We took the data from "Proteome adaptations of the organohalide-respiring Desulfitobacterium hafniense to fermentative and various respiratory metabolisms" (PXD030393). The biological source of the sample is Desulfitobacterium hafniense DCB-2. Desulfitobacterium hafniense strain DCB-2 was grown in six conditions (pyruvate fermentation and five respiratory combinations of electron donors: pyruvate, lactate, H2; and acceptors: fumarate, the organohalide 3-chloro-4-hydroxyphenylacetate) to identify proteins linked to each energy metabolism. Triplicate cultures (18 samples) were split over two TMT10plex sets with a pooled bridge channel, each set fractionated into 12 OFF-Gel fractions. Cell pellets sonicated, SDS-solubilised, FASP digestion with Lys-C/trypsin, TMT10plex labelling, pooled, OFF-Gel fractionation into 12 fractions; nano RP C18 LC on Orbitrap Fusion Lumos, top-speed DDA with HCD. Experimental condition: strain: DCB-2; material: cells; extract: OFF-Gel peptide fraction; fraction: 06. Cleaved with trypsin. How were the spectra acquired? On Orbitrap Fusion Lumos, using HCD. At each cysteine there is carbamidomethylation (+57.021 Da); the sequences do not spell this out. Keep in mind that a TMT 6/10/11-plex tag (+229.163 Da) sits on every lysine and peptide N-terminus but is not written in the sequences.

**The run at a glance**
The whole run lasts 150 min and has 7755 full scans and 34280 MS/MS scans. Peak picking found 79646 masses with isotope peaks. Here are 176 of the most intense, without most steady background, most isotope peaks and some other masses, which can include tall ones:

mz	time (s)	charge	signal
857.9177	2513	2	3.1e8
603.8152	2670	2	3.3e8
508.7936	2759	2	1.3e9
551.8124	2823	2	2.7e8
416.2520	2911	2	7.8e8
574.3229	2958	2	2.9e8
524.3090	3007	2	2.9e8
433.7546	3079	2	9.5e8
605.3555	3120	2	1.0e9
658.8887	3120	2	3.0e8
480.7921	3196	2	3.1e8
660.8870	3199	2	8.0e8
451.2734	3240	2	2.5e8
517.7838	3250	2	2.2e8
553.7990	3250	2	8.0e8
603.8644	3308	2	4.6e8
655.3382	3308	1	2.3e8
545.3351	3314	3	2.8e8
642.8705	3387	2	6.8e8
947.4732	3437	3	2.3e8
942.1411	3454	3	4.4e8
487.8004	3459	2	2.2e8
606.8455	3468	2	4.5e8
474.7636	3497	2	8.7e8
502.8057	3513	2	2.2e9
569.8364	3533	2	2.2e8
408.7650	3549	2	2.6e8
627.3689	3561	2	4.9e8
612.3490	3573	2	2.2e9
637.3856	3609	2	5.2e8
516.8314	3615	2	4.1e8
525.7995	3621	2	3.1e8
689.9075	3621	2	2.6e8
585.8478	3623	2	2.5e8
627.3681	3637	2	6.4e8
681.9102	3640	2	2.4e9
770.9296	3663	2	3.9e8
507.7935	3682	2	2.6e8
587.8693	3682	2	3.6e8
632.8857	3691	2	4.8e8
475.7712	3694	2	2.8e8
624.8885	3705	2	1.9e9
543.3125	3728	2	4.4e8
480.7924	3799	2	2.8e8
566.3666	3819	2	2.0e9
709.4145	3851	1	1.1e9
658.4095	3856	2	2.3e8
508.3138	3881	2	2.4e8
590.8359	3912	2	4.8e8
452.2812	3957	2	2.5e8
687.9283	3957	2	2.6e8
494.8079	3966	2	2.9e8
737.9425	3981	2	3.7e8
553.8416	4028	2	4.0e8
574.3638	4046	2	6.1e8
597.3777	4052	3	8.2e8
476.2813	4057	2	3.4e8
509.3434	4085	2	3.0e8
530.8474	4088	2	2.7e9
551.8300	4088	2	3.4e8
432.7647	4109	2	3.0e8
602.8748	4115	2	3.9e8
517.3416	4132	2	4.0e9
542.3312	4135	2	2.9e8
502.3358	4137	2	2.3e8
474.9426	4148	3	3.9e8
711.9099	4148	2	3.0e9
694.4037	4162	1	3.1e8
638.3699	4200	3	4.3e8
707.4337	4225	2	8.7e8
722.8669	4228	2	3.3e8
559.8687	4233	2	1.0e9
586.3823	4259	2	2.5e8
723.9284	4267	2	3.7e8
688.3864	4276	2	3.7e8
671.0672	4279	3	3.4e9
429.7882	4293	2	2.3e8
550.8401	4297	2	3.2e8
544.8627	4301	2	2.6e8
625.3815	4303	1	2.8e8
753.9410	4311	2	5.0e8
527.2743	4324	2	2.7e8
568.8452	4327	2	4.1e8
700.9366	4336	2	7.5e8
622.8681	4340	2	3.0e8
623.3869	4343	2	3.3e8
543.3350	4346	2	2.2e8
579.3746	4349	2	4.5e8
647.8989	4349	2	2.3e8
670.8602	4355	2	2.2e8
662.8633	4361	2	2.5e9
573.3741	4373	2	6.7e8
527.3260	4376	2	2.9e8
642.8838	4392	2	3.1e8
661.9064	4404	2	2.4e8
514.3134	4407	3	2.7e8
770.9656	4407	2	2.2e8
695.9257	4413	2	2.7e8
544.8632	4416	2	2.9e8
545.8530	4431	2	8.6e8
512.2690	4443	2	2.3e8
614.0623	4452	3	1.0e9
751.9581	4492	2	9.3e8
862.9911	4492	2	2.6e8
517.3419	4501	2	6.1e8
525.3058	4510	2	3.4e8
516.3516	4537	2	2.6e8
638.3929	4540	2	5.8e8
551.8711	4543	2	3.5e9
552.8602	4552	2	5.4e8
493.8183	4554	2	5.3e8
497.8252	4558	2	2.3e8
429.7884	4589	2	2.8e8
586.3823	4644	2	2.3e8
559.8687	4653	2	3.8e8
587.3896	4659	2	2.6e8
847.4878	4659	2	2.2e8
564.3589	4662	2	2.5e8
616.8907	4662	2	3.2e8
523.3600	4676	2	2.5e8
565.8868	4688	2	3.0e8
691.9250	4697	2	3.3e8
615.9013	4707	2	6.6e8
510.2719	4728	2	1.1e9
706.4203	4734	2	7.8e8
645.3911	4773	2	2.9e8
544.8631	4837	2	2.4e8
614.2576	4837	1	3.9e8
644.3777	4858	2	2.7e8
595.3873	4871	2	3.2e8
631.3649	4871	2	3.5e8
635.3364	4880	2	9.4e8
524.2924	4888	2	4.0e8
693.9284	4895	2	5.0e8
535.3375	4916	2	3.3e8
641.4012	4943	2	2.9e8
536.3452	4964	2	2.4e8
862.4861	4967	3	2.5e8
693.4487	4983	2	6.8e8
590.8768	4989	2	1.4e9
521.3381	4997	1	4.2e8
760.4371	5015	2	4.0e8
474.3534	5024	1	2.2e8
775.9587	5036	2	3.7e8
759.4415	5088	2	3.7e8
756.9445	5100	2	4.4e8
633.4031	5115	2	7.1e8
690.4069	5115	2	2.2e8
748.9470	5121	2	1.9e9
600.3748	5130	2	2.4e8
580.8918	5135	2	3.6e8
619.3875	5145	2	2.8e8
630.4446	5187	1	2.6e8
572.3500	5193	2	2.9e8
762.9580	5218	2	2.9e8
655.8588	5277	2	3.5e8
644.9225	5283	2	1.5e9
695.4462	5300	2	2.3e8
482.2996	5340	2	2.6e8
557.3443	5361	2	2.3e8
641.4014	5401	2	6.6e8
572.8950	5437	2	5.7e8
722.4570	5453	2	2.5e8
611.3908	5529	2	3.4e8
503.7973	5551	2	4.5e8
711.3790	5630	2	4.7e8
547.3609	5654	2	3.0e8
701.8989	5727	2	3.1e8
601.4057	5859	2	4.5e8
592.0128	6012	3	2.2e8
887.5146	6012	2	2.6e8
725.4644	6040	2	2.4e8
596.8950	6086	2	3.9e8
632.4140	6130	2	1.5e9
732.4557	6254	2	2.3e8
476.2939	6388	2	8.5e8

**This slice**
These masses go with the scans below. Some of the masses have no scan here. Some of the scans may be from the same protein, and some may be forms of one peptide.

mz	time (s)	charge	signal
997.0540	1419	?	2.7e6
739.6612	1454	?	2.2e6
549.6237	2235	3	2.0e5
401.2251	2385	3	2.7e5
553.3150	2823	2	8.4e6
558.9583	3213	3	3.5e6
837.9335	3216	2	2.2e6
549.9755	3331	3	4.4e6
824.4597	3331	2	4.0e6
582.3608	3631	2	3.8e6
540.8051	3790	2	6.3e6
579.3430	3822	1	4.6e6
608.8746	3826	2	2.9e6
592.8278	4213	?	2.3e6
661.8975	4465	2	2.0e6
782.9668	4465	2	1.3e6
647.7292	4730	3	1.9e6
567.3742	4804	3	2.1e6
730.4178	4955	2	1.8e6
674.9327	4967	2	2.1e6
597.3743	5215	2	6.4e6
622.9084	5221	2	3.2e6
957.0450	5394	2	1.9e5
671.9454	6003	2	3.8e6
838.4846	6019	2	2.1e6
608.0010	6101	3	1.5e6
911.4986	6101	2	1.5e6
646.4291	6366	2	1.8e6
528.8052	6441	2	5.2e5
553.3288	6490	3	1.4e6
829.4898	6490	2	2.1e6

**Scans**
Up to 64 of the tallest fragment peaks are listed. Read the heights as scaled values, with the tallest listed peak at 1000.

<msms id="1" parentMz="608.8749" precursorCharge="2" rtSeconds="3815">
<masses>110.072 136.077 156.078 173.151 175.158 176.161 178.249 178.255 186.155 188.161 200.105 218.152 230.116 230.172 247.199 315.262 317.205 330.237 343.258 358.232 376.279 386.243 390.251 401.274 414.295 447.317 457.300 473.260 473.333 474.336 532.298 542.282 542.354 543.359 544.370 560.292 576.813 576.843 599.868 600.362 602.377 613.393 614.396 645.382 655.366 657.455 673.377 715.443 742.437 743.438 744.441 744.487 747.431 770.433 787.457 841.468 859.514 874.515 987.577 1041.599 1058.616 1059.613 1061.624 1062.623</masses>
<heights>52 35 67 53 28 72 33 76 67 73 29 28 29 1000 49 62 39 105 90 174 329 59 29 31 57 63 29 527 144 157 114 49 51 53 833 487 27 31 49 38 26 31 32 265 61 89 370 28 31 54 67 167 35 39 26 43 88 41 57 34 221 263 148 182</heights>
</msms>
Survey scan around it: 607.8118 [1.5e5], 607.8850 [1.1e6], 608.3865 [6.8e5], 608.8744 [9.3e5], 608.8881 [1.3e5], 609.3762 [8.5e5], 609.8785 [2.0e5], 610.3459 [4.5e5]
Assignment: QDSLPAK
Confidence: 99%
Lower-ranked matches: none
Fragment annotation: y1 at 376.279 | y2 at 447.317 | y3 at 544.370 | y4 at 657.455 | y5 at 744.487 | y6 at 859.514 | b1 at 358.232 | b2 at 473.260 | b3 at 560.292 | b4 at 673.377 | b5 at 770.433 | b6 at 841.468 | b3-18 at 542.282 | b4-18 at 655.366 | a1 at 330.237 | a3 at 532.298 | a4 at 645.382 | a5 at 742.437 | precursor-18^2 at 599.868 | precursor-17^2 at 600.362 | tag ion at 230.172

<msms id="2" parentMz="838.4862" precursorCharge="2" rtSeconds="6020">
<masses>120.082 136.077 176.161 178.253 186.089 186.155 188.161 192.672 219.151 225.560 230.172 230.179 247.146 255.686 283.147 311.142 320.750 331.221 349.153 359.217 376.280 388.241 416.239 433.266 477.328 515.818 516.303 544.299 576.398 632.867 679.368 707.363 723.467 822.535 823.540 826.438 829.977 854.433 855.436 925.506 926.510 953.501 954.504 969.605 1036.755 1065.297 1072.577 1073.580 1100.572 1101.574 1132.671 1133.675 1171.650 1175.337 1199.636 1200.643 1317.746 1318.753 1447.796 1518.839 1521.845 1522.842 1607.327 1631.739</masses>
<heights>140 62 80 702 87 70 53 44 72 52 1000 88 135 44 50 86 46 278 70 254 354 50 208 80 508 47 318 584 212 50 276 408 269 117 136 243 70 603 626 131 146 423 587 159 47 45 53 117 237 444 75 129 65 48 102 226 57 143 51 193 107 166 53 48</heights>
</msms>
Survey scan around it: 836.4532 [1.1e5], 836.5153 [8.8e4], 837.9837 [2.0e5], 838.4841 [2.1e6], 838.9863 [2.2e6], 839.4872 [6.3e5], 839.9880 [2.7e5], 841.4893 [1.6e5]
Assignment: EGQYFVFVTK
Confidence: 99%
Lower-ranked matches: none
Fragment annotation: y1 at 376.280 | y2 at 477.328 | y3 at 576.398 | y4 at 723.467 | y5 at 822.535 | y6 at 969.605 | y7 at 1132.671 | y9 at 1317.746 | b1 at 359.217 | b2 at 416.239 | b3 at 544.299 | b4 at 707.363 | b5 at 854.433 | b6 at 953.501 | b7 at 1100.572 | b8 at 1199.636 | a1 at 331.221 | a2 at 388.241 | a3 at 516.303 | a4 at 679.368 | a5 at 826.438 | a6 at 925.506 | a7 at 1072.577 | a8 at 1171.650 | precursor-17^2 at 829.977 | int GQ at 186.089 | int FV-28 at 219.151 | int FV at 247.146 | int YF-28 at 283.147 | int YF at 311.142 | int GQY at 349.153 | imm. F at 120.082 | imm. Y at 136.077 | tag ion at 230.172 | b5 13C at 855.436 | a6 13C at 926.510

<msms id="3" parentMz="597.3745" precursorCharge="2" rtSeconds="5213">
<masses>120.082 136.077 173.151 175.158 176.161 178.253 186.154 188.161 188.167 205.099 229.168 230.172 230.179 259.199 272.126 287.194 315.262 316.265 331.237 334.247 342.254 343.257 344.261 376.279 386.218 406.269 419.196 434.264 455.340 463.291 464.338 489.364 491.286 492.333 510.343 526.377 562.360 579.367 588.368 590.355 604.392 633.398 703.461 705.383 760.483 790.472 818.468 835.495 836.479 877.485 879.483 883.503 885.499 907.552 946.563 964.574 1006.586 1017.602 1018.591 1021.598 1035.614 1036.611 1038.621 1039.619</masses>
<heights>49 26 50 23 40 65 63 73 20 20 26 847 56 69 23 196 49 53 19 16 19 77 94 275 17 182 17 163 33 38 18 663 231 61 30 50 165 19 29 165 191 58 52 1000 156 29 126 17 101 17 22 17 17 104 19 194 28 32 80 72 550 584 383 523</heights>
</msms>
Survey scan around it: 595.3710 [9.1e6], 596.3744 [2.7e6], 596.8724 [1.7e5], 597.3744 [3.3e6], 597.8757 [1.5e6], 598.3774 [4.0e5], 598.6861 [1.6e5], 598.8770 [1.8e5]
Assignment: GFGVDLK
Confidence: 99%
Lower-ranked matches: none
Fragment annotation: y1 at 376.279 | y2 at 489.364 | y3 at 604.392 | y4 at 703.461 | y5 at 760.483 | y6 at 907.552 | b1 at 287.194 | b2 at 434.264 | b3 at 491.286 | b4 at 590.355 | b5 at 705.383 | b6 at 818.468 | a1 at 259.199 | a2 at 406.269 | a3 at 463.291 | a4 at 562.360 | a6 at 790.472 | precursor-18^2 at 588.368 | int FG at 205.099 | int GVD at 272.126 | int FGVD at 419.196 | imm. F at 120.082 | tag ion at 230.172

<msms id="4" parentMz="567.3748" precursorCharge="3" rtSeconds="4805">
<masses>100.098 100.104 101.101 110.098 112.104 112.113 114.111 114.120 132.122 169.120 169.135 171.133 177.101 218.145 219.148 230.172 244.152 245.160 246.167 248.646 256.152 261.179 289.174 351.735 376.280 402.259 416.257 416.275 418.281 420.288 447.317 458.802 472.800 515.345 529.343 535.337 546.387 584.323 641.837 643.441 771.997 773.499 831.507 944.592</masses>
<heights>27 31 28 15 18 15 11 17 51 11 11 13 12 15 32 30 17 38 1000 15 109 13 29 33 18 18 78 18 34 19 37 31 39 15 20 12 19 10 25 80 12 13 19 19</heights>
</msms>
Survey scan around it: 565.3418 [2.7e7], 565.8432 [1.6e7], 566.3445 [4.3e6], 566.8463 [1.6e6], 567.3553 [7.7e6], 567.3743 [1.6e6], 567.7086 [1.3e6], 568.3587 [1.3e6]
Assignment: KDEIIPVAK
Confidence: 99%
Lower-ranked matches: none
Fragment annotation: y1 at 376.280 | y2 at 447.317 | y3 at 546.387 | y4 at 643.441 | b2^2 at 351.735 | b3 at 831.507 | b3^2 at 416.257 | b4 at 944.592 | b4^2 at 472.800 | b5^2 at 529.343 | tag ion at 230.172

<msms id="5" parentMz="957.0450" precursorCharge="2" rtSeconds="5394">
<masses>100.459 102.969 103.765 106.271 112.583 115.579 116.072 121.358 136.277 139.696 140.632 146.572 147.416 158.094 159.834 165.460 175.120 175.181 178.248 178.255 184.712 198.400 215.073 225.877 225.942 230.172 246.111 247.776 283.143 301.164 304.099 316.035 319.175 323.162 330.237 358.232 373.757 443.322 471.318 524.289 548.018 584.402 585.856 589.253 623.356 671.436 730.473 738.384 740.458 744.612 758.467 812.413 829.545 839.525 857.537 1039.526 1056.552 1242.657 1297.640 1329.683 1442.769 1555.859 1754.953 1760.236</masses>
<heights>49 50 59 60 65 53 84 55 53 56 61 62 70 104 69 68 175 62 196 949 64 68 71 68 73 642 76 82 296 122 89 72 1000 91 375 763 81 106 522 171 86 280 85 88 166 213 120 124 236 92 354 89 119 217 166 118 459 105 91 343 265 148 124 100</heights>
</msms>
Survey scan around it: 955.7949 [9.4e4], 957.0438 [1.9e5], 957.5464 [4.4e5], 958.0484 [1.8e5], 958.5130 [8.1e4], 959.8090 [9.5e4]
Assignment: QLLSSVPGQIQVDGSR
Confidence: 99%
Lower-ranked matches: none
Fragment annotation: y1 at 175.120 | y3 at 319.175 | y10 at 1056.552 | y12 at 1242.657 | y13 at 1329.683 | y14 at 1442.769 | y15 at 1555.859 | b1 at 358.232 | b2 at 471.318 | b3 at 584.402 | b4 at 671.436 | b5 at 758.467 | b6 at 857.537 | y1-17 at 158.094 | y3-18 at 301.164 | y10-17 at 1039.526 | b5-18 at 740.458 | b6-18 at 839.525 | a1 at 330.237 | a2 at 443.322 | a5 at 730.473 | a6 at 829.545 | int PGQ at 283.143 | int PGQIQ at 524.289 | int PGQIQV at 623.356 | tag ion at 230.172

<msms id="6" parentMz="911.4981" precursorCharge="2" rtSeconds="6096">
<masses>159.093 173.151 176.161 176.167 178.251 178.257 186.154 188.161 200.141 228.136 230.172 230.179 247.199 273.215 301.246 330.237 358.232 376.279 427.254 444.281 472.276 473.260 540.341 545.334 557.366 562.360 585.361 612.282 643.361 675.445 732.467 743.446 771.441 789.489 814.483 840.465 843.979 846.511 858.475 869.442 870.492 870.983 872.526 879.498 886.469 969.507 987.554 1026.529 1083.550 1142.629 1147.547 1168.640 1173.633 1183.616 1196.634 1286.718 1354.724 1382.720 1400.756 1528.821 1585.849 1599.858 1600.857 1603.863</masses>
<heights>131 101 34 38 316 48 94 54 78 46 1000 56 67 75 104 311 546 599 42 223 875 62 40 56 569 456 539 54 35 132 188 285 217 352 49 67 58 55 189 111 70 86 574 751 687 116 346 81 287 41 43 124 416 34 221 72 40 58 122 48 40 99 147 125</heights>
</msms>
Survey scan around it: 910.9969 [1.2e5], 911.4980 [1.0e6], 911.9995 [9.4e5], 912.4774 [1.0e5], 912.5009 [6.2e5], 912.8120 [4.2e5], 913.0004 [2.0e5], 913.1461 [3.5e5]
Assignment: QNIWDM(+15.99)GGLWK
Confidence: 99%
Lower-ranked matches: none
Fragment annotation: y1 at 376.279 | y2 at 562.360 | y3 at 675.445 | y4 at 732.467 | y5 at 789.489 | b1 at 358.232 | b2 at 472.276 | b3 at 585.361 | b4 at 771.441 | b5 at 886.469 | b8 at 1147.547 | y2-17 at 545.334 | y6-64 at 872.526 | y7-64 at 987.554 | y8-64 at 1173.633 | y9-64 at 1286.718 | y10-64 at 1400.756 | b5-17 at 869.442 | b6-64 at 969.507 | b7-64 at 1026.529 | b8-64 at 1083.550 | b9-64 at 1196.634 | b10-64 at 1382.720 | a1 at 330.237 | a2 at 444.281 | a3 at 557.366 | a4 at 743.446 | a5 at 858.475 | precursor-64^2 at 879.498 | int NI-28 at 200.141 | int NI at 228.136 | imm. W at 159.093 | tag ion at 230.172

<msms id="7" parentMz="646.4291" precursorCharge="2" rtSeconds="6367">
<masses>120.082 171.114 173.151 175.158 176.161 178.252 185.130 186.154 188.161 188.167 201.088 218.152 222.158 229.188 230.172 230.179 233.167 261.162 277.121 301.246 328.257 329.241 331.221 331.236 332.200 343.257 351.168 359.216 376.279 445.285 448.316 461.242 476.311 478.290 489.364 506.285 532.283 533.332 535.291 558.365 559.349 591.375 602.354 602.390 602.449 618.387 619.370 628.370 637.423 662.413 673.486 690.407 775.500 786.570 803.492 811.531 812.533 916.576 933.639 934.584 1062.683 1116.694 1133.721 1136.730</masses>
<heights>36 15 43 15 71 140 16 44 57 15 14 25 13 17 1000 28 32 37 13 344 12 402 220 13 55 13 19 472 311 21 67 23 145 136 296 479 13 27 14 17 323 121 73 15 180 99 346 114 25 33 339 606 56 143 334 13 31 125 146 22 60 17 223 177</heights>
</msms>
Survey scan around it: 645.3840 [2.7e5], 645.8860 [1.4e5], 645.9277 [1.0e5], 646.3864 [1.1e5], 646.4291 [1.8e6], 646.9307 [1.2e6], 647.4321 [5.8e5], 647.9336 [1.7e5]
Assignment: EFIAILK
Confidence: 50%
Lower-ranked matches: EFIALLK [50%]
Leucine and isoleucine cannot be told apart here.
Fragment annotation for the first candidate: y1 at 376.279 | y2 at 489.364 | y3 at 602.449 | y4 at 673.486 | y5 at 786.570 | y6 at 933.639 | b1 at 359.216 | b2 at 506.285 | b3 at 619.370 | b4 at 690.407 | b5 at 803.492 | b6 at 916.576 | a1 at 331.221 | a2 at 478.290 | a3 at 591.375 | a4 at 662.413 | a5 at 775.500 | precursor-18^2 at 637.423 | int IA at 185.130 | int FI-28 at 233.167 | int FI at 261.162 | int FIA at 332.200 | int FIAI at 445.285 | imm. F at 120.082 | tag ion at 230.172

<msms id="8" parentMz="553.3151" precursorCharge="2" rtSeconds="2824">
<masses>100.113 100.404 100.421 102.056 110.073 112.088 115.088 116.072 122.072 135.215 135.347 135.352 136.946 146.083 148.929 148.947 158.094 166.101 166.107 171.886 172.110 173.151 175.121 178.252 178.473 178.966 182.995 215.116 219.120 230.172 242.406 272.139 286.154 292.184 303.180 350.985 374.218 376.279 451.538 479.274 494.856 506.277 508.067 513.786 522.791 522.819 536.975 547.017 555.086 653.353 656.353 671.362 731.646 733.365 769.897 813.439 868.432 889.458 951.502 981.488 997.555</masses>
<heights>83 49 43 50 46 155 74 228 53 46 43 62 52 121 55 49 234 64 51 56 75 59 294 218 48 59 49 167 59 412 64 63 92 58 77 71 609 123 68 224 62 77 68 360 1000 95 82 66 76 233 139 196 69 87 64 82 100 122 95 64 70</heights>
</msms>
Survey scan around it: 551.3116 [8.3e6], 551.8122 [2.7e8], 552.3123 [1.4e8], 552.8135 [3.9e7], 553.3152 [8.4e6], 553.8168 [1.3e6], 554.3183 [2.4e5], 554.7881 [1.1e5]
Assignment: none found

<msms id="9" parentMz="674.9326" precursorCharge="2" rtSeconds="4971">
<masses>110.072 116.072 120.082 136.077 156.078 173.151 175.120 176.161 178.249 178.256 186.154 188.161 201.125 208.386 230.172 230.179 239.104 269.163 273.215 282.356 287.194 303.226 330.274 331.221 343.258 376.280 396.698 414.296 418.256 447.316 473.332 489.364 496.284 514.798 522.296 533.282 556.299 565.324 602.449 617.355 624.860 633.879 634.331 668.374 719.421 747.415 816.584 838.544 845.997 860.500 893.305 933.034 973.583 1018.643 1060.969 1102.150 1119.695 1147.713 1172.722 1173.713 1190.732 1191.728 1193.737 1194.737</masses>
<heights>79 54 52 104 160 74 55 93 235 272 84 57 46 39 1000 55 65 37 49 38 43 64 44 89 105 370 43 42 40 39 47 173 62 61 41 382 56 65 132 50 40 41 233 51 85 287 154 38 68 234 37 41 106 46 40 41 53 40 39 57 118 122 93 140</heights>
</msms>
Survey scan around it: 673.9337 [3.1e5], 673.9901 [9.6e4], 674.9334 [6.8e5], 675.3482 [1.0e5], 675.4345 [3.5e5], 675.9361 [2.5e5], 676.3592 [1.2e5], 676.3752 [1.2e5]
Assignment: TSDTIILK
Confidence: 99%
Lower-ranked matches: none
Fragment annotation: y1 at 376.280 | y2 at 489.364 | y3 at 602.449 | y5 at 816.584 | y7 at 1018.643 | b1 at 331.221 | b2 at 418.256 | b3 at 533.282 | b4 at 634.331 | b5 at 747.415 | b6 at 860.500 | b7 at 973.583 | a1 at 303.226 | a5 at 719.421 | tag ion at 230.172

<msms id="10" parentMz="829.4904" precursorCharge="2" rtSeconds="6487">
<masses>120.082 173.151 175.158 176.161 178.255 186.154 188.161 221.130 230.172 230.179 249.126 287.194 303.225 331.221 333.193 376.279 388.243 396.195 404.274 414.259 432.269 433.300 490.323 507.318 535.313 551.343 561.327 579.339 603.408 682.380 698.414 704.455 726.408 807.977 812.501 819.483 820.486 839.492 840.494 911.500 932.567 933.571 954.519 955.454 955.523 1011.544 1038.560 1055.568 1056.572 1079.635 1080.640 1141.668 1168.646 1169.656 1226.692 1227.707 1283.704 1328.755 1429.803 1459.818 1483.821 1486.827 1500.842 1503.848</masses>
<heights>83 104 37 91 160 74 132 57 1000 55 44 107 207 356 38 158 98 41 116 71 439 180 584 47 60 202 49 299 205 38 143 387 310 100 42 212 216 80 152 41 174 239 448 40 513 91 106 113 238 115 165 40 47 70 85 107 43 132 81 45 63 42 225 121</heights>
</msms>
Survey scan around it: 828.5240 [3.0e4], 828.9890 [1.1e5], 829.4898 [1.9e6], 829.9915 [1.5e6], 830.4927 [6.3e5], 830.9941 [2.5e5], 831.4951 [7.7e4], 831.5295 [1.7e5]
Assignment: TTFFLDTIGGK
Confidence: 99%
Lower-ranked matches: none
Fragment annotation: y1 at 376.279 | y2 at 433.300 | y3 at 490.323 | y4 at 603.408 | y5 at 704.455 | y6 at 819.483 | y7 at 932.567 | y8 at 1079.635 | b1 at 331.221 | b2 at 432.269 | b3 at 579.339 | b4 at 726.408 | b5 at 839.492 | b6 at 954.519 | b7 at 1055.568 | b8 at 1168.646 | b2-18 at 414.259 | b3-18 at 561.327 | a1 at 303.225 | a2 at 404.274 | a3 at 551.343 | a4 at 698.414 | precursor-18^2 at 820.486 | int TF-28 at 221.130 | int TF at 249.126 | int TFF at 396.195 | imm. F at 120.082 | tag ion at 230.172 | b6 13C at 955.523

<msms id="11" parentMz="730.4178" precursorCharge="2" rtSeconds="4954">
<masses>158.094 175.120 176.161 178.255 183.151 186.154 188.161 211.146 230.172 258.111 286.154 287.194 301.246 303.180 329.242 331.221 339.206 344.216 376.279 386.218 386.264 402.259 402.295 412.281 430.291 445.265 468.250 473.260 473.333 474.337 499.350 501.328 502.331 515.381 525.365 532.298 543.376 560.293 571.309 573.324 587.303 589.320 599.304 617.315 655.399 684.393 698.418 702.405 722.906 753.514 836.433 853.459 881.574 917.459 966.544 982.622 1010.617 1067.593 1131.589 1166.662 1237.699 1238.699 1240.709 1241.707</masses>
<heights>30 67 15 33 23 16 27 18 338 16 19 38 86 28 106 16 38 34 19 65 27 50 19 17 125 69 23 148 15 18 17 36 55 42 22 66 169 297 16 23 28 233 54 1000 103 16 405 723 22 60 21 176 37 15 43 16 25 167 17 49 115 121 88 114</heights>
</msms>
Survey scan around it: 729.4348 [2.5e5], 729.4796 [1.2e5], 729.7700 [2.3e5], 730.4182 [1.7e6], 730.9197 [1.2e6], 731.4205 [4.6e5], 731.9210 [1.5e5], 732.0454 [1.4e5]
Assignment: VTLPLQEM(+15.99)GAR
Confidence: 90%
Lower-ranked matches: none
Fragment annotation: y1 at 175.120 | y3 at 303.180 | y8 at 917.459 | y10 at 1131.589 | b1 at 329.242 | b2 at 430.291 | b3 at 543.376 | b5 at 753.514 | b6 at 881.574 | b7 at 1010.617 | y1-17 at 158.094 | y3-17 at 286.154 | y4-64 at 386.218 | y8-64 at 853.459 | y9-64 at 966.544 | y10-64 at 1067.593 | b2-18 at 412.281 | b3-18 at 525.365 | a1 at 301.246 | a2 at 402.295 | a3 at 515.381 | a7 at 982.622 | precursor-64^2 at 698.418 | tag ion at 230.172

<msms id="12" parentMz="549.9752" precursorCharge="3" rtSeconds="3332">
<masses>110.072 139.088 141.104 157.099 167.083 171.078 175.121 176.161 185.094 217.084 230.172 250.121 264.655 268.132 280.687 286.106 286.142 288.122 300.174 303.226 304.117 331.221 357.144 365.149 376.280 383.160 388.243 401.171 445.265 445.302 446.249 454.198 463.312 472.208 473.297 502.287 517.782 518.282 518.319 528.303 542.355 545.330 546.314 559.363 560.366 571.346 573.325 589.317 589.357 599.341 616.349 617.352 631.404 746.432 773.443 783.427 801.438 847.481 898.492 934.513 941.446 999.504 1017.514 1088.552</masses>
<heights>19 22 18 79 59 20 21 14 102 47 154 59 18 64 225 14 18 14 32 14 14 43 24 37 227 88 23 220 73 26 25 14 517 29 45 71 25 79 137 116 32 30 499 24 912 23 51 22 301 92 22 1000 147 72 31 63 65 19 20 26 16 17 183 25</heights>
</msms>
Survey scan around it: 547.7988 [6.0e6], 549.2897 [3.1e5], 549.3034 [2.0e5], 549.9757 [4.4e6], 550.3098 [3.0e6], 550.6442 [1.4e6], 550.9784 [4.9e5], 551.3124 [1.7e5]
Assignment: TGGTAPSTDAPSK
Confidence: 99%
Lower-ranked matches: none
Fragment annotation: y1 at 376.280 | y2 at 463.312 | y3 at 560.366 | y3^2 at 280.687 | y4 at 631.404 | y5 at 746.432 | y6 at 847.481 | y7 at 934.513 | b1 at 331.221 | b2 at 388.243 | b3 at 445.265 | b4 at 546.314 | b5 at 617.352 | b7 at 801.438 | b9 at 1017.514 | b10 at 1088.552 | y2-18 at 445.302 | y3-18 at 542.355 | b4-18 at 528.303 | b5-18 at 599.341 | b7-18 at 783.427 | b9-18 at 999.504 | a1 at 303.226 | a4 at 518.319 | a5 at 589.357 | a7 at 773.443 | int PS-28 at 157.099 | int PS-18 at 167.083 | int PS at 185.094 | int TD at 217.084 | int PST-18 at 268.132 | int STD-18 at 286.106 | int PST at 286.142 | int TDA at 288.122 | int STD at 304.117 | int PSTD at 401.171 | int PSTDA at 472.208 | tag ion at 230.172

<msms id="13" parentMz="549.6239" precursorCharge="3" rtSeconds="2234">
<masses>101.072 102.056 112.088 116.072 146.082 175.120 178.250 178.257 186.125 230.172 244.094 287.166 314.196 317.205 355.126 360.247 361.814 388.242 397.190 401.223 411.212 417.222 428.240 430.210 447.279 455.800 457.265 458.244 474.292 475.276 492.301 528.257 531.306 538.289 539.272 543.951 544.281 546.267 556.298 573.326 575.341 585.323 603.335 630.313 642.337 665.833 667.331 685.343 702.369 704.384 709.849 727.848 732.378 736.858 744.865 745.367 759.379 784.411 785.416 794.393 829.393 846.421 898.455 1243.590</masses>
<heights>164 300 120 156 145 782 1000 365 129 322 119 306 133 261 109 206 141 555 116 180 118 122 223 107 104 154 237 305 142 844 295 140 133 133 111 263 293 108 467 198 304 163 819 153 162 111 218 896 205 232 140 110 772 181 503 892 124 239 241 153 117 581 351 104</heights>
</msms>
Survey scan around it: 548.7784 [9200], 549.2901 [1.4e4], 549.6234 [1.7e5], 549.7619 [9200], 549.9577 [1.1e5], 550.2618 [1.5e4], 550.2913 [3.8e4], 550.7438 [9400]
Assignment: SASQENVEQNRR
Confidence: 99%
Lower-ranked matches: none
Fragment annotation: y1 at 175.120 | y4 at 573.326 | y4^2 at 287.166 | y5 at 702.369 | y6^2 at 401.223 | y7^2 at 458.244 | y10^2 at 630.313 | y11^2 at 665.833 | b1 at 317.205 | b2 at 388.242 | b3 at 475.276 | b4 at 603.335 | b5 at 732.378 | b6 at 846.421 | y2-17 at 314.196 | y3-17 at 428.240 | y4-17 at 556.298 | y5-17 at 685.343 | y6-17 at 784.411 | y7-17 at 898.455 | b3-18 at 457.265 | b4-18 at 585.323 | b6-17 at 829.393 | a2 at 360.247 | a3 at 447.279 | a4 at 575.341 | a5 at 704.384 | precursor-17^3 at 543.951 | int EN at 244.094 | int EQNR at 528.257 | imm. Q at 101.072 | imm. E at 102.056 | imm. R-17 at 112.088 | tag ion at 230.172 | precursor-17^3 13C at 544.281 | y6-17 13C at 785.416

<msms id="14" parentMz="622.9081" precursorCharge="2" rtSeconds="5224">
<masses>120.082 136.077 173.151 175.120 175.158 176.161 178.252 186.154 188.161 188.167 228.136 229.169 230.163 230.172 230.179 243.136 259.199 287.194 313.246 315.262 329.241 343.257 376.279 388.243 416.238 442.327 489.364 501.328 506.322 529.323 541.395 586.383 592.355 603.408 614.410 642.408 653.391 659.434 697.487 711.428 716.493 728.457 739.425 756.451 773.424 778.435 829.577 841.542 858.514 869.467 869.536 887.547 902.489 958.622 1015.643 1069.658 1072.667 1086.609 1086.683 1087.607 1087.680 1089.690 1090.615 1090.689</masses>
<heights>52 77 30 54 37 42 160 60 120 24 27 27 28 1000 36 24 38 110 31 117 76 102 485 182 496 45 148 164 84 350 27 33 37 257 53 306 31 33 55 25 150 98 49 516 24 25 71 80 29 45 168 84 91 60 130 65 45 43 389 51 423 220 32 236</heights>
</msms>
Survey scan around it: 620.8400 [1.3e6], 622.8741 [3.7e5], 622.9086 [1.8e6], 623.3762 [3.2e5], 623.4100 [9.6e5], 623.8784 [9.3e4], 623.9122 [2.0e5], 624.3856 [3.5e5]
Assignment: GELLNIK
Confidence: 99%
Lower-ranked matches: none
Fragment annotation: y1 at 376.279 | y2 at 489.364 | y3 at 603.408 | y4 at 716.493 | y5 at 829.577 | y6 at 958.622 | b1 at 287.194 | b2 at 416.238 | b3 at 529.323 | b4 at 642.408 | b5 at 756.451 | b6 at 869.536 | y3-17 at 586.383 | b5-17 at 739.425 | a1 at 259.199 | a2 at 388.243 | a3 at 501.328 | a4 at 614.410 | a5 at 728.457 | a6 at 841.542 | int LN at 228.136 | int EL at 243.136 | tag ion at 230.172

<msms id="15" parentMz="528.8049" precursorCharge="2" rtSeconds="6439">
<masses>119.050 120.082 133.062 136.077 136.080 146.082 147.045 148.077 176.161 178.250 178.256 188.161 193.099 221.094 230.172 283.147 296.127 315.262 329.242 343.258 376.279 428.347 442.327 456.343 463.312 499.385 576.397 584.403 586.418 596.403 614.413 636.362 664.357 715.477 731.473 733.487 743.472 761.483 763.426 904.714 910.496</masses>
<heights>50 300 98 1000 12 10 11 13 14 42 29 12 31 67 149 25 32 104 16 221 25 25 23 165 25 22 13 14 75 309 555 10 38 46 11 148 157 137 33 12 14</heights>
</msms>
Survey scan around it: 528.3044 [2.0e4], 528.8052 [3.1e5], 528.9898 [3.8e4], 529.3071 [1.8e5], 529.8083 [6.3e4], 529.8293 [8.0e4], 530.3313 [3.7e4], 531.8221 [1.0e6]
Assignment: IIASFYGG
Confidence: 60%
Lower-ranked matches: none
Fragment annotation: y2 at 133.062 | y3 at 296.127 | b1 at 343.258 | b2 at 456.343 | b4 at 614.413 | b5 at 761.483 | b4-18 at 596.403 | b5-18 at 743.472 | a1 at 315.262 | a2 at 428.347 | a3 at 499.385 | a4 at 586.418 | a5 at 733.487 | int YG-28 at 193.099 | int YG at 221.094 | imm. F at 120.082 | imm. Y at 136.077 | tag ion at 230.172

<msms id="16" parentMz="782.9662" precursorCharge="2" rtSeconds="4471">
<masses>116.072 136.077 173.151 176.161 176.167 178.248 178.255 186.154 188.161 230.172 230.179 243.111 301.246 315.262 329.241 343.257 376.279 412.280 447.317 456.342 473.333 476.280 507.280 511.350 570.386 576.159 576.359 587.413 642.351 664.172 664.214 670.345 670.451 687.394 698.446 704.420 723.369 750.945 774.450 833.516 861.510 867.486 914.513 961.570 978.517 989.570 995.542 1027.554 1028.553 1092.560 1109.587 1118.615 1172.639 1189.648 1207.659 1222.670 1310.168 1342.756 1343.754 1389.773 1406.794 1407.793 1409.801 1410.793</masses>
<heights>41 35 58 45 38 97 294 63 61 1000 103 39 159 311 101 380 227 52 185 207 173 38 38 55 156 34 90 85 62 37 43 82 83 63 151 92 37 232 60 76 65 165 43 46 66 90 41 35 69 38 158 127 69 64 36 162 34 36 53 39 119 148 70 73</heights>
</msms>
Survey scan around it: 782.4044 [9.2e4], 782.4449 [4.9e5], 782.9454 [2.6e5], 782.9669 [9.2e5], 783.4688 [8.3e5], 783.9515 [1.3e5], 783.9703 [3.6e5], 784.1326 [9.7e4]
Assignment: IINQYQEAK
Confidence: 99%
Lower-ranked matches: none
Fragment annotation: y1 at 376.279 | y2 at 447.317 | y3 at 576.359 | y4 at 704.420 | y5 at 867.486 | y6 at 995.542 | y7 at 1109.587 | y8 at 1222.670 | b1 at 343.257 | b2 at 456.342 | b3 at 570.386 | b4 at 698.446 | b5 at 861.510 | b6 at 989.570 | b7 at 1118.615 | b8 at 1189.648 | y4-17 at 687.394 | y6-17 at 978.517 | y7-17 at 1092.560 | a1 at 315.262 | a4 at 670.451 | a5 at 833.516 | a6 at 961.570 | precursor-17^2 at 774.450 | int NQ at 243.111 | imm. Y at 136.077 | tag ion at 230.172

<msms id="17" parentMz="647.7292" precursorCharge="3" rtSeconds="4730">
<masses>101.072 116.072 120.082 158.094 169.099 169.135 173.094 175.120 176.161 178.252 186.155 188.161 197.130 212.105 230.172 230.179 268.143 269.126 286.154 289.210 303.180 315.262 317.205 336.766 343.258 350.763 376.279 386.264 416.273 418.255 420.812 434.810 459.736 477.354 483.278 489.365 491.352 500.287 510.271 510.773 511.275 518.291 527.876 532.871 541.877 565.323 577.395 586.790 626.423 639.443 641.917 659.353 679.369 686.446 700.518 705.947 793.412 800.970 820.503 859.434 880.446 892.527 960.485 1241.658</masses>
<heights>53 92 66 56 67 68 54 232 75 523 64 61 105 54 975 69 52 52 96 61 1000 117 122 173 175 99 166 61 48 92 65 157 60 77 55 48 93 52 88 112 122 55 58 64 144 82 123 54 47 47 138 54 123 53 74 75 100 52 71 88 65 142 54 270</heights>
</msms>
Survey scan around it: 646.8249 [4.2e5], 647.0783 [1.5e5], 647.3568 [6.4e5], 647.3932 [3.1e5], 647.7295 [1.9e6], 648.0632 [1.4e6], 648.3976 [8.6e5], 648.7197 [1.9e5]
Assignment: LKPALTAEQLDQR
Confidence: 99%
Lower-ranked matches: none
Fragment annotation: y1 at 175.120 | y2 at 303.180 | y5 at 659.353 | y7 at 859.434 | y8 at 960.485 | y11 at 1241.658 | b1 at 343.258 | b2 at 700.518 | b2^2 at 350.763 | b4^2 at 434.810 | b5^2 at 491.352 | b6^2 at 541.877 | b7^2 at 577.395 | b8^2 at 641.917 | b9^2 at 705.947 | y1-17 at 158.094 | y2-17 at 286.154 | b6-18^2 at 532.871 | a1 at 315.262 | int KPAL at 639.443 | imm. Q at 101.072 | tag ion at 230.172

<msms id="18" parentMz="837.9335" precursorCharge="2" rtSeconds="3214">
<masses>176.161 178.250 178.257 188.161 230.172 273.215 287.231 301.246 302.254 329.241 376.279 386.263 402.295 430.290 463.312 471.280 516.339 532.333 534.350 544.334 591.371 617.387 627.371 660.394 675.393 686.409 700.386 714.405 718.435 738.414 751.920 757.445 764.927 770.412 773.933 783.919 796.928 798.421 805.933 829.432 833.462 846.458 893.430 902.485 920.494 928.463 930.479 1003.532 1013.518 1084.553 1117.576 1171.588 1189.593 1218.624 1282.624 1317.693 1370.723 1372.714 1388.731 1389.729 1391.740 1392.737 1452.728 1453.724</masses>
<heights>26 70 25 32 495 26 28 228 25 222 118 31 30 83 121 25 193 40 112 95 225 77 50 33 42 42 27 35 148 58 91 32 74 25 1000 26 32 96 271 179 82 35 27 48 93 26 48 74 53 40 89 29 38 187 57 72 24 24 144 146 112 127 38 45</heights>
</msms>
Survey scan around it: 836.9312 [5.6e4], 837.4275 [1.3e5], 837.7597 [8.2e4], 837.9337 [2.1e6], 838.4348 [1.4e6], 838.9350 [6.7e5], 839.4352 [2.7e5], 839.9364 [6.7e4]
Assignment: VTNM(+15.99)SDTM(+15.99)ASK
Confidence: 99%
Lower-ranked matches: none
Fragment annotation: y1 at 376.279 | y2 at 463.312 | y3 at 534.350 | b1 at 329.241 | b2 at 430.290 | b3 at 544.334 | b6 at 893.430 | y4-64 at 617.387 | y5-64 at 718.435 | y6-64 at 833.462 | y7-64 at 920.494 | y10-64 at 1282.624 | b4-64 at 627.371 | b5-64 at 714.405 | b6-64 at 829.432 | b7-64 at 930.479 | a1 at 301.246 | a2 at 402.295 | a3 at 516.339 | precursor-64^2 at 805.933 | tag ion at 230.172

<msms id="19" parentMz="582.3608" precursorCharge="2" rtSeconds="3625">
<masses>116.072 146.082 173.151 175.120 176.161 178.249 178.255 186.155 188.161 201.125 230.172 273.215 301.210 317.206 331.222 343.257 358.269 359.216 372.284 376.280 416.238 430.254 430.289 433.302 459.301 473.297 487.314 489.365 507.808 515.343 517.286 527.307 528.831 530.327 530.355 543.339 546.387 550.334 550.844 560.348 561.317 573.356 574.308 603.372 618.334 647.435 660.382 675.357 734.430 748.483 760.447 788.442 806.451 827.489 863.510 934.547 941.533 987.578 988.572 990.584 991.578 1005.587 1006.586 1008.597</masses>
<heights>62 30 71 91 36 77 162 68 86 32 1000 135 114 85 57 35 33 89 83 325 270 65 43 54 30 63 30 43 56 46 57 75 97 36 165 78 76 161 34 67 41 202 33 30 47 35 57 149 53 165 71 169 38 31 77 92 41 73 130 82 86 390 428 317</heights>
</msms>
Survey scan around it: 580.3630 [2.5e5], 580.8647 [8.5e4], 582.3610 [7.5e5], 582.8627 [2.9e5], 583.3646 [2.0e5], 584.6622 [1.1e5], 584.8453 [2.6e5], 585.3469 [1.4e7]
Assignment: ADTTGIK
Confidence: 99%
Lower-ranked matches: none
Fragment annotation: y1 at 376.280 | y2 at 489.365 | y3 at 546.387 | y4 at 647.435 | y5 at 748.483 | y6 at 863.510 | b1 at 301.210 | b2 at 416.238 | b3 at 517.286 | b4 at 618.334 | b5 at 675.357 | b6 at 788.442 | y1-18 at 358.269 | a1 at 273.215 | a6 at 760.447 | precursor-18^2 at 573.356 | tag ion at 230.172

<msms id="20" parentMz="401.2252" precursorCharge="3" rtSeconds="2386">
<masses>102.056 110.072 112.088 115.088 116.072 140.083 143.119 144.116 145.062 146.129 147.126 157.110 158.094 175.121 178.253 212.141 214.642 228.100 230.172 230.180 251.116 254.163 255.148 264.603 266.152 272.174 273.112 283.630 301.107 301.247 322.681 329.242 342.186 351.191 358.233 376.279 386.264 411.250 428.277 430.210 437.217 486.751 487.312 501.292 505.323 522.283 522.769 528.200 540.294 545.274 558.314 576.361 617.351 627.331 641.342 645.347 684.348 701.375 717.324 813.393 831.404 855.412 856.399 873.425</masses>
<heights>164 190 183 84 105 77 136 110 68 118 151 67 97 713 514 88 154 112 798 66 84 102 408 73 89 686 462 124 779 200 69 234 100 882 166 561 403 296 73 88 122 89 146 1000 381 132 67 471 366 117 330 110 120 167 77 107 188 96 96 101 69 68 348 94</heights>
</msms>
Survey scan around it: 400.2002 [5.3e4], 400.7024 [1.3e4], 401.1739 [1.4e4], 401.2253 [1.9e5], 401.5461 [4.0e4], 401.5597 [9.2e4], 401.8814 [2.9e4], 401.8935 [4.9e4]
Assignment: VGDGSERPR
Confidence: 99%
Lower-ranked matches: none
Fragment annotation: y1 at 175.121 | y2 at 272.174 | y3 at 428.277 | y3^2 at 214.642 | y5^2 at 322.681 | y6 at 701.375 | y6^2 at 351.191 | y8 at 873.425 | y8^2 at 437.217 | b1 at 329.242 | b2 at 386.264 | b3 at 501.292 | b4 at 558.314 | b5 at 645.347 | y1-18 at 157.110 | y1-17 at 158.094 | y2-18 at 254.163 | y2-17 at 255.148 | y3-17 at 411.250 | y6-17 at 684.348 | y6-18^2 at 342.186 | y8-18 at 855.412 | y8-17 at 856.399 | b5-18 at 627.331 | a1 at 301.247 | a5 at 617.351 | int GS at 145.062 | int GSER at 430.210 | imm. E at 102.056 | imm. R-17 at 112.088 | tag ion at 230.172

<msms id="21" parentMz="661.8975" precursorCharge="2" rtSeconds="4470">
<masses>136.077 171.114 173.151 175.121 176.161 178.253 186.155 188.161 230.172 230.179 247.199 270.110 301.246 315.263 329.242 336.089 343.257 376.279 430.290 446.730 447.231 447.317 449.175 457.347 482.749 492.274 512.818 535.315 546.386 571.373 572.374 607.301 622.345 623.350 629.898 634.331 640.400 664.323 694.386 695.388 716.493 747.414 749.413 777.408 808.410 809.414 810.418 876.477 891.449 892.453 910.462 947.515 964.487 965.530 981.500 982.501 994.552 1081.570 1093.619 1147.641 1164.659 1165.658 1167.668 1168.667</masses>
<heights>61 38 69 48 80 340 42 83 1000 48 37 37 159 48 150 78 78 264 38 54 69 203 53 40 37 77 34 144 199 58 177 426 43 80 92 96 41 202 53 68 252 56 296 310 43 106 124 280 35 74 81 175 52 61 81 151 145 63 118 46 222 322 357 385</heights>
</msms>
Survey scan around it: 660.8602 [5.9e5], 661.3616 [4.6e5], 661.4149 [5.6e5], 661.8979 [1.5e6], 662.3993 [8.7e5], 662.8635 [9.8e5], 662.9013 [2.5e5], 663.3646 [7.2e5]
Assignment: VM(+31.99)DGIVAK
Confidence: 90%
Lower-ranked matches: none
Fragment annotation: y1 at 376.279 | y2 at 447.317 | y3 at 546.386 | y5 at 716.493 | y7 at 994.552 | b1 at 329.242 | b2 at 492.274 | b3 at 607.301 | b4 at 664.323 | b5 at 777.408 | b6 at 876.477 | b7 at 947.515 | y2-17 at 430.290 | a1 at 301.246 | a5 at 749.413 | int M(+31.99)DG at 336.089 | int M(+31.99)DGI at 449.175 | tag ion at 230.172

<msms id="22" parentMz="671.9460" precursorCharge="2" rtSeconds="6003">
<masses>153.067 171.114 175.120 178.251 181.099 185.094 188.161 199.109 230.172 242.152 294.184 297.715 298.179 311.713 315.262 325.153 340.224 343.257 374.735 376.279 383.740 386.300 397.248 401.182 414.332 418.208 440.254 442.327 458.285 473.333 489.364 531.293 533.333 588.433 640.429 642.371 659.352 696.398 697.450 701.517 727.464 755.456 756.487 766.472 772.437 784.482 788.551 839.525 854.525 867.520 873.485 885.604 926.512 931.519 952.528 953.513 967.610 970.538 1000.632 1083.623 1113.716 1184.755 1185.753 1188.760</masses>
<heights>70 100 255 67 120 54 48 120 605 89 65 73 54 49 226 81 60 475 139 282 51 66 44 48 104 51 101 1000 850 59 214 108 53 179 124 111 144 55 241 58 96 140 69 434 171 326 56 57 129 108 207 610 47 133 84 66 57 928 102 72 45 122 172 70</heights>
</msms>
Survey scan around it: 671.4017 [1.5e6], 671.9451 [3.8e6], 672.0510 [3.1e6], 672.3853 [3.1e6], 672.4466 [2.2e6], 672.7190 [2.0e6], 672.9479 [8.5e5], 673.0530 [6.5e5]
Assignment: LDPSIVLK
Confidence: 99%
Lower-ranked matches: none
Fragment annotation: y1 at 376.279 | y2 at 489.364 | y3 at 588.433 | y4 at 701.517 | y5 at 788.551 | y6 at 885.604 | y7 at 1000.632 | b1 at 343.257 | b2 at 458.285 | b4 at 642.371 | b5 at 755.456 | b6 at 854.525 | b7 at 967.610 | a1 at 315.262 | a5 at 727.464 | int PSI at 298.179 | int PSIV at 397.248 | tag ion at 230.172

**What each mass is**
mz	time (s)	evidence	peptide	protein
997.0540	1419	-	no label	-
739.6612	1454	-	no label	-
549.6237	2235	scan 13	SASQENVEQNRR	Aminotransferase class I and II (B8G060)
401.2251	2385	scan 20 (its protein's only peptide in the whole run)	VGDGSERPR	Glycosyl transferase group 1 (B8FWK2) (rests on one peptide)
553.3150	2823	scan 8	no label	-
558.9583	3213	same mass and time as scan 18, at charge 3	VTNM(+15.99)SDTM(+15.99)ASK	S-layer domain protein (B8FU09)
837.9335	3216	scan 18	VTNM(+15.99)SDTM(+15.99)ASK	S-layer domain protein (B8FU09)
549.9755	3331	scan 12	TGGTAPSTDAPSK	S-layer domain protein (B8FU09)
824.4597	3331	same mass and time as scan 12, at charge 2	TGGTAPSTDAPSK	S-layer domain protein (B8FU09)
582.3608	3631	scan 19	ADTTGIK	S-layer domain protein (B8FU09)
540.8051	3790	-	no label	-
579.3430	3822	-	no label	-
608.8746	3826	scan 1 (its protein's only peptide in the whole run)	QDSLPAK	DUF2812 domain-containing protein (B8FPR1) (rests on one peptide)
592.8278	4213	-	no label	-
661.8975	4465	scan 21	VM(+31.99)DGIVAK	Proton-translocating NADH-quinone oxidoreductase, chain L (B8FRJ9)
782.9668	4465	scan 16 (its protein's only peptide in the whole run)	IINQYQEAK	Transcriptional regulator, LysR family (B8G0Z2) (rests on one peptide)
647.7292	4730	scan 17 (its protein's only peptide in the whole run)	LKPALTAEQLDQR	HI0933 family protein (B8FPI5) (rests on one peptide)
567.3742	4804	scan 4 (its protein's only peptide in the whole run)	KDEIIPVAK	ABC transporter related (B8FWQ1) (rests on one peptide)
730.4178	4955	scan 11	VTLPLQEM(+15.99)GAR	aroA
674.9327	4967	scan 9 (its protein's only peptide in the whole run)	TSDTIILK	Uncharacterized protein (B8FV17) (rests on one peptide)
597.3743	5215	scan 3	GFGVDLK	aroA
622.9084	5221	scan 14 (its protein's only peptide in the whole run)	GELLNIK	DNA polymerase beta domain protein region (B8FSG7) (rests on one peptide)
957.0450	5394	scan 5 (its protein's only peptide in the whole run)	QLLSSVPGQIQVDGSR	Uncharacterized protein (B8FZZ3) (rests on one peptide)
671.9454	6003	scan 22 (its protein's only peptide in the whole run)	LDPSIVLK	Multidrug export protein MepA (B8FW65) (rests on one peptide)
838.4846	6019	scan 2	EGQYFVFVTK	DNA topoisomerase (ATP-hydrolyzing) (B8FW91)
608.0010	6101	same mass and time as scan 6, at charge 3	QNIWDM(+15.99)GGLWK	Proton-translocating NADH-quinone oxidoreductase, chain L (B8FRJ9)
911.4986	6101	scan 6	QNIWDM(+15.99)GGLWK	Proton-translocating NADH-quinone oxidoreductase, chain L (B8FRJ9)
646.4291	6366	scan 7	EFIAILK (I or L uncertain)	Transcriptional regulator, LysR family (B8G0C5)
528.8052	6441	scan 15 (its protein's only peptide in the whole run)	IIASFYGG (uncertain)	amj, if the peptide is right (rests on one peptide)
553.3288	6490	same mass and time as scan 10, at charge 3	TTFFLDTIGGK	S-layer domain protein (B8FU09)
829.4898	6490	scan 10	TTFFLDTIGGK	S-layer domain protein (B8FU09)

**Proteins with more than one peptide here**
- Scans 3 and 11: 2 peptides of 3-phosphoshikimate 1-carboxyvinyltransferase (aroA, B8G2R0). These scans cover residues 133-143 and 209-215 of its 435 residues.
- Scans 6 and 21: 2 peptides of Proton-translocating NADH-quinone oxidoreductase, chain L (Dhaf_3743, B8FRJ9). These scans cover residues 379-389 and 570-577 of its 651 residues.
- Scans 10, 12, 18 and 19: 4 peptides of S-layer domain protein (Dhaf_0491, B8FU09). These scans cover residues 33-39, 227-237, 319-329 and 842-854 of its 857 residues.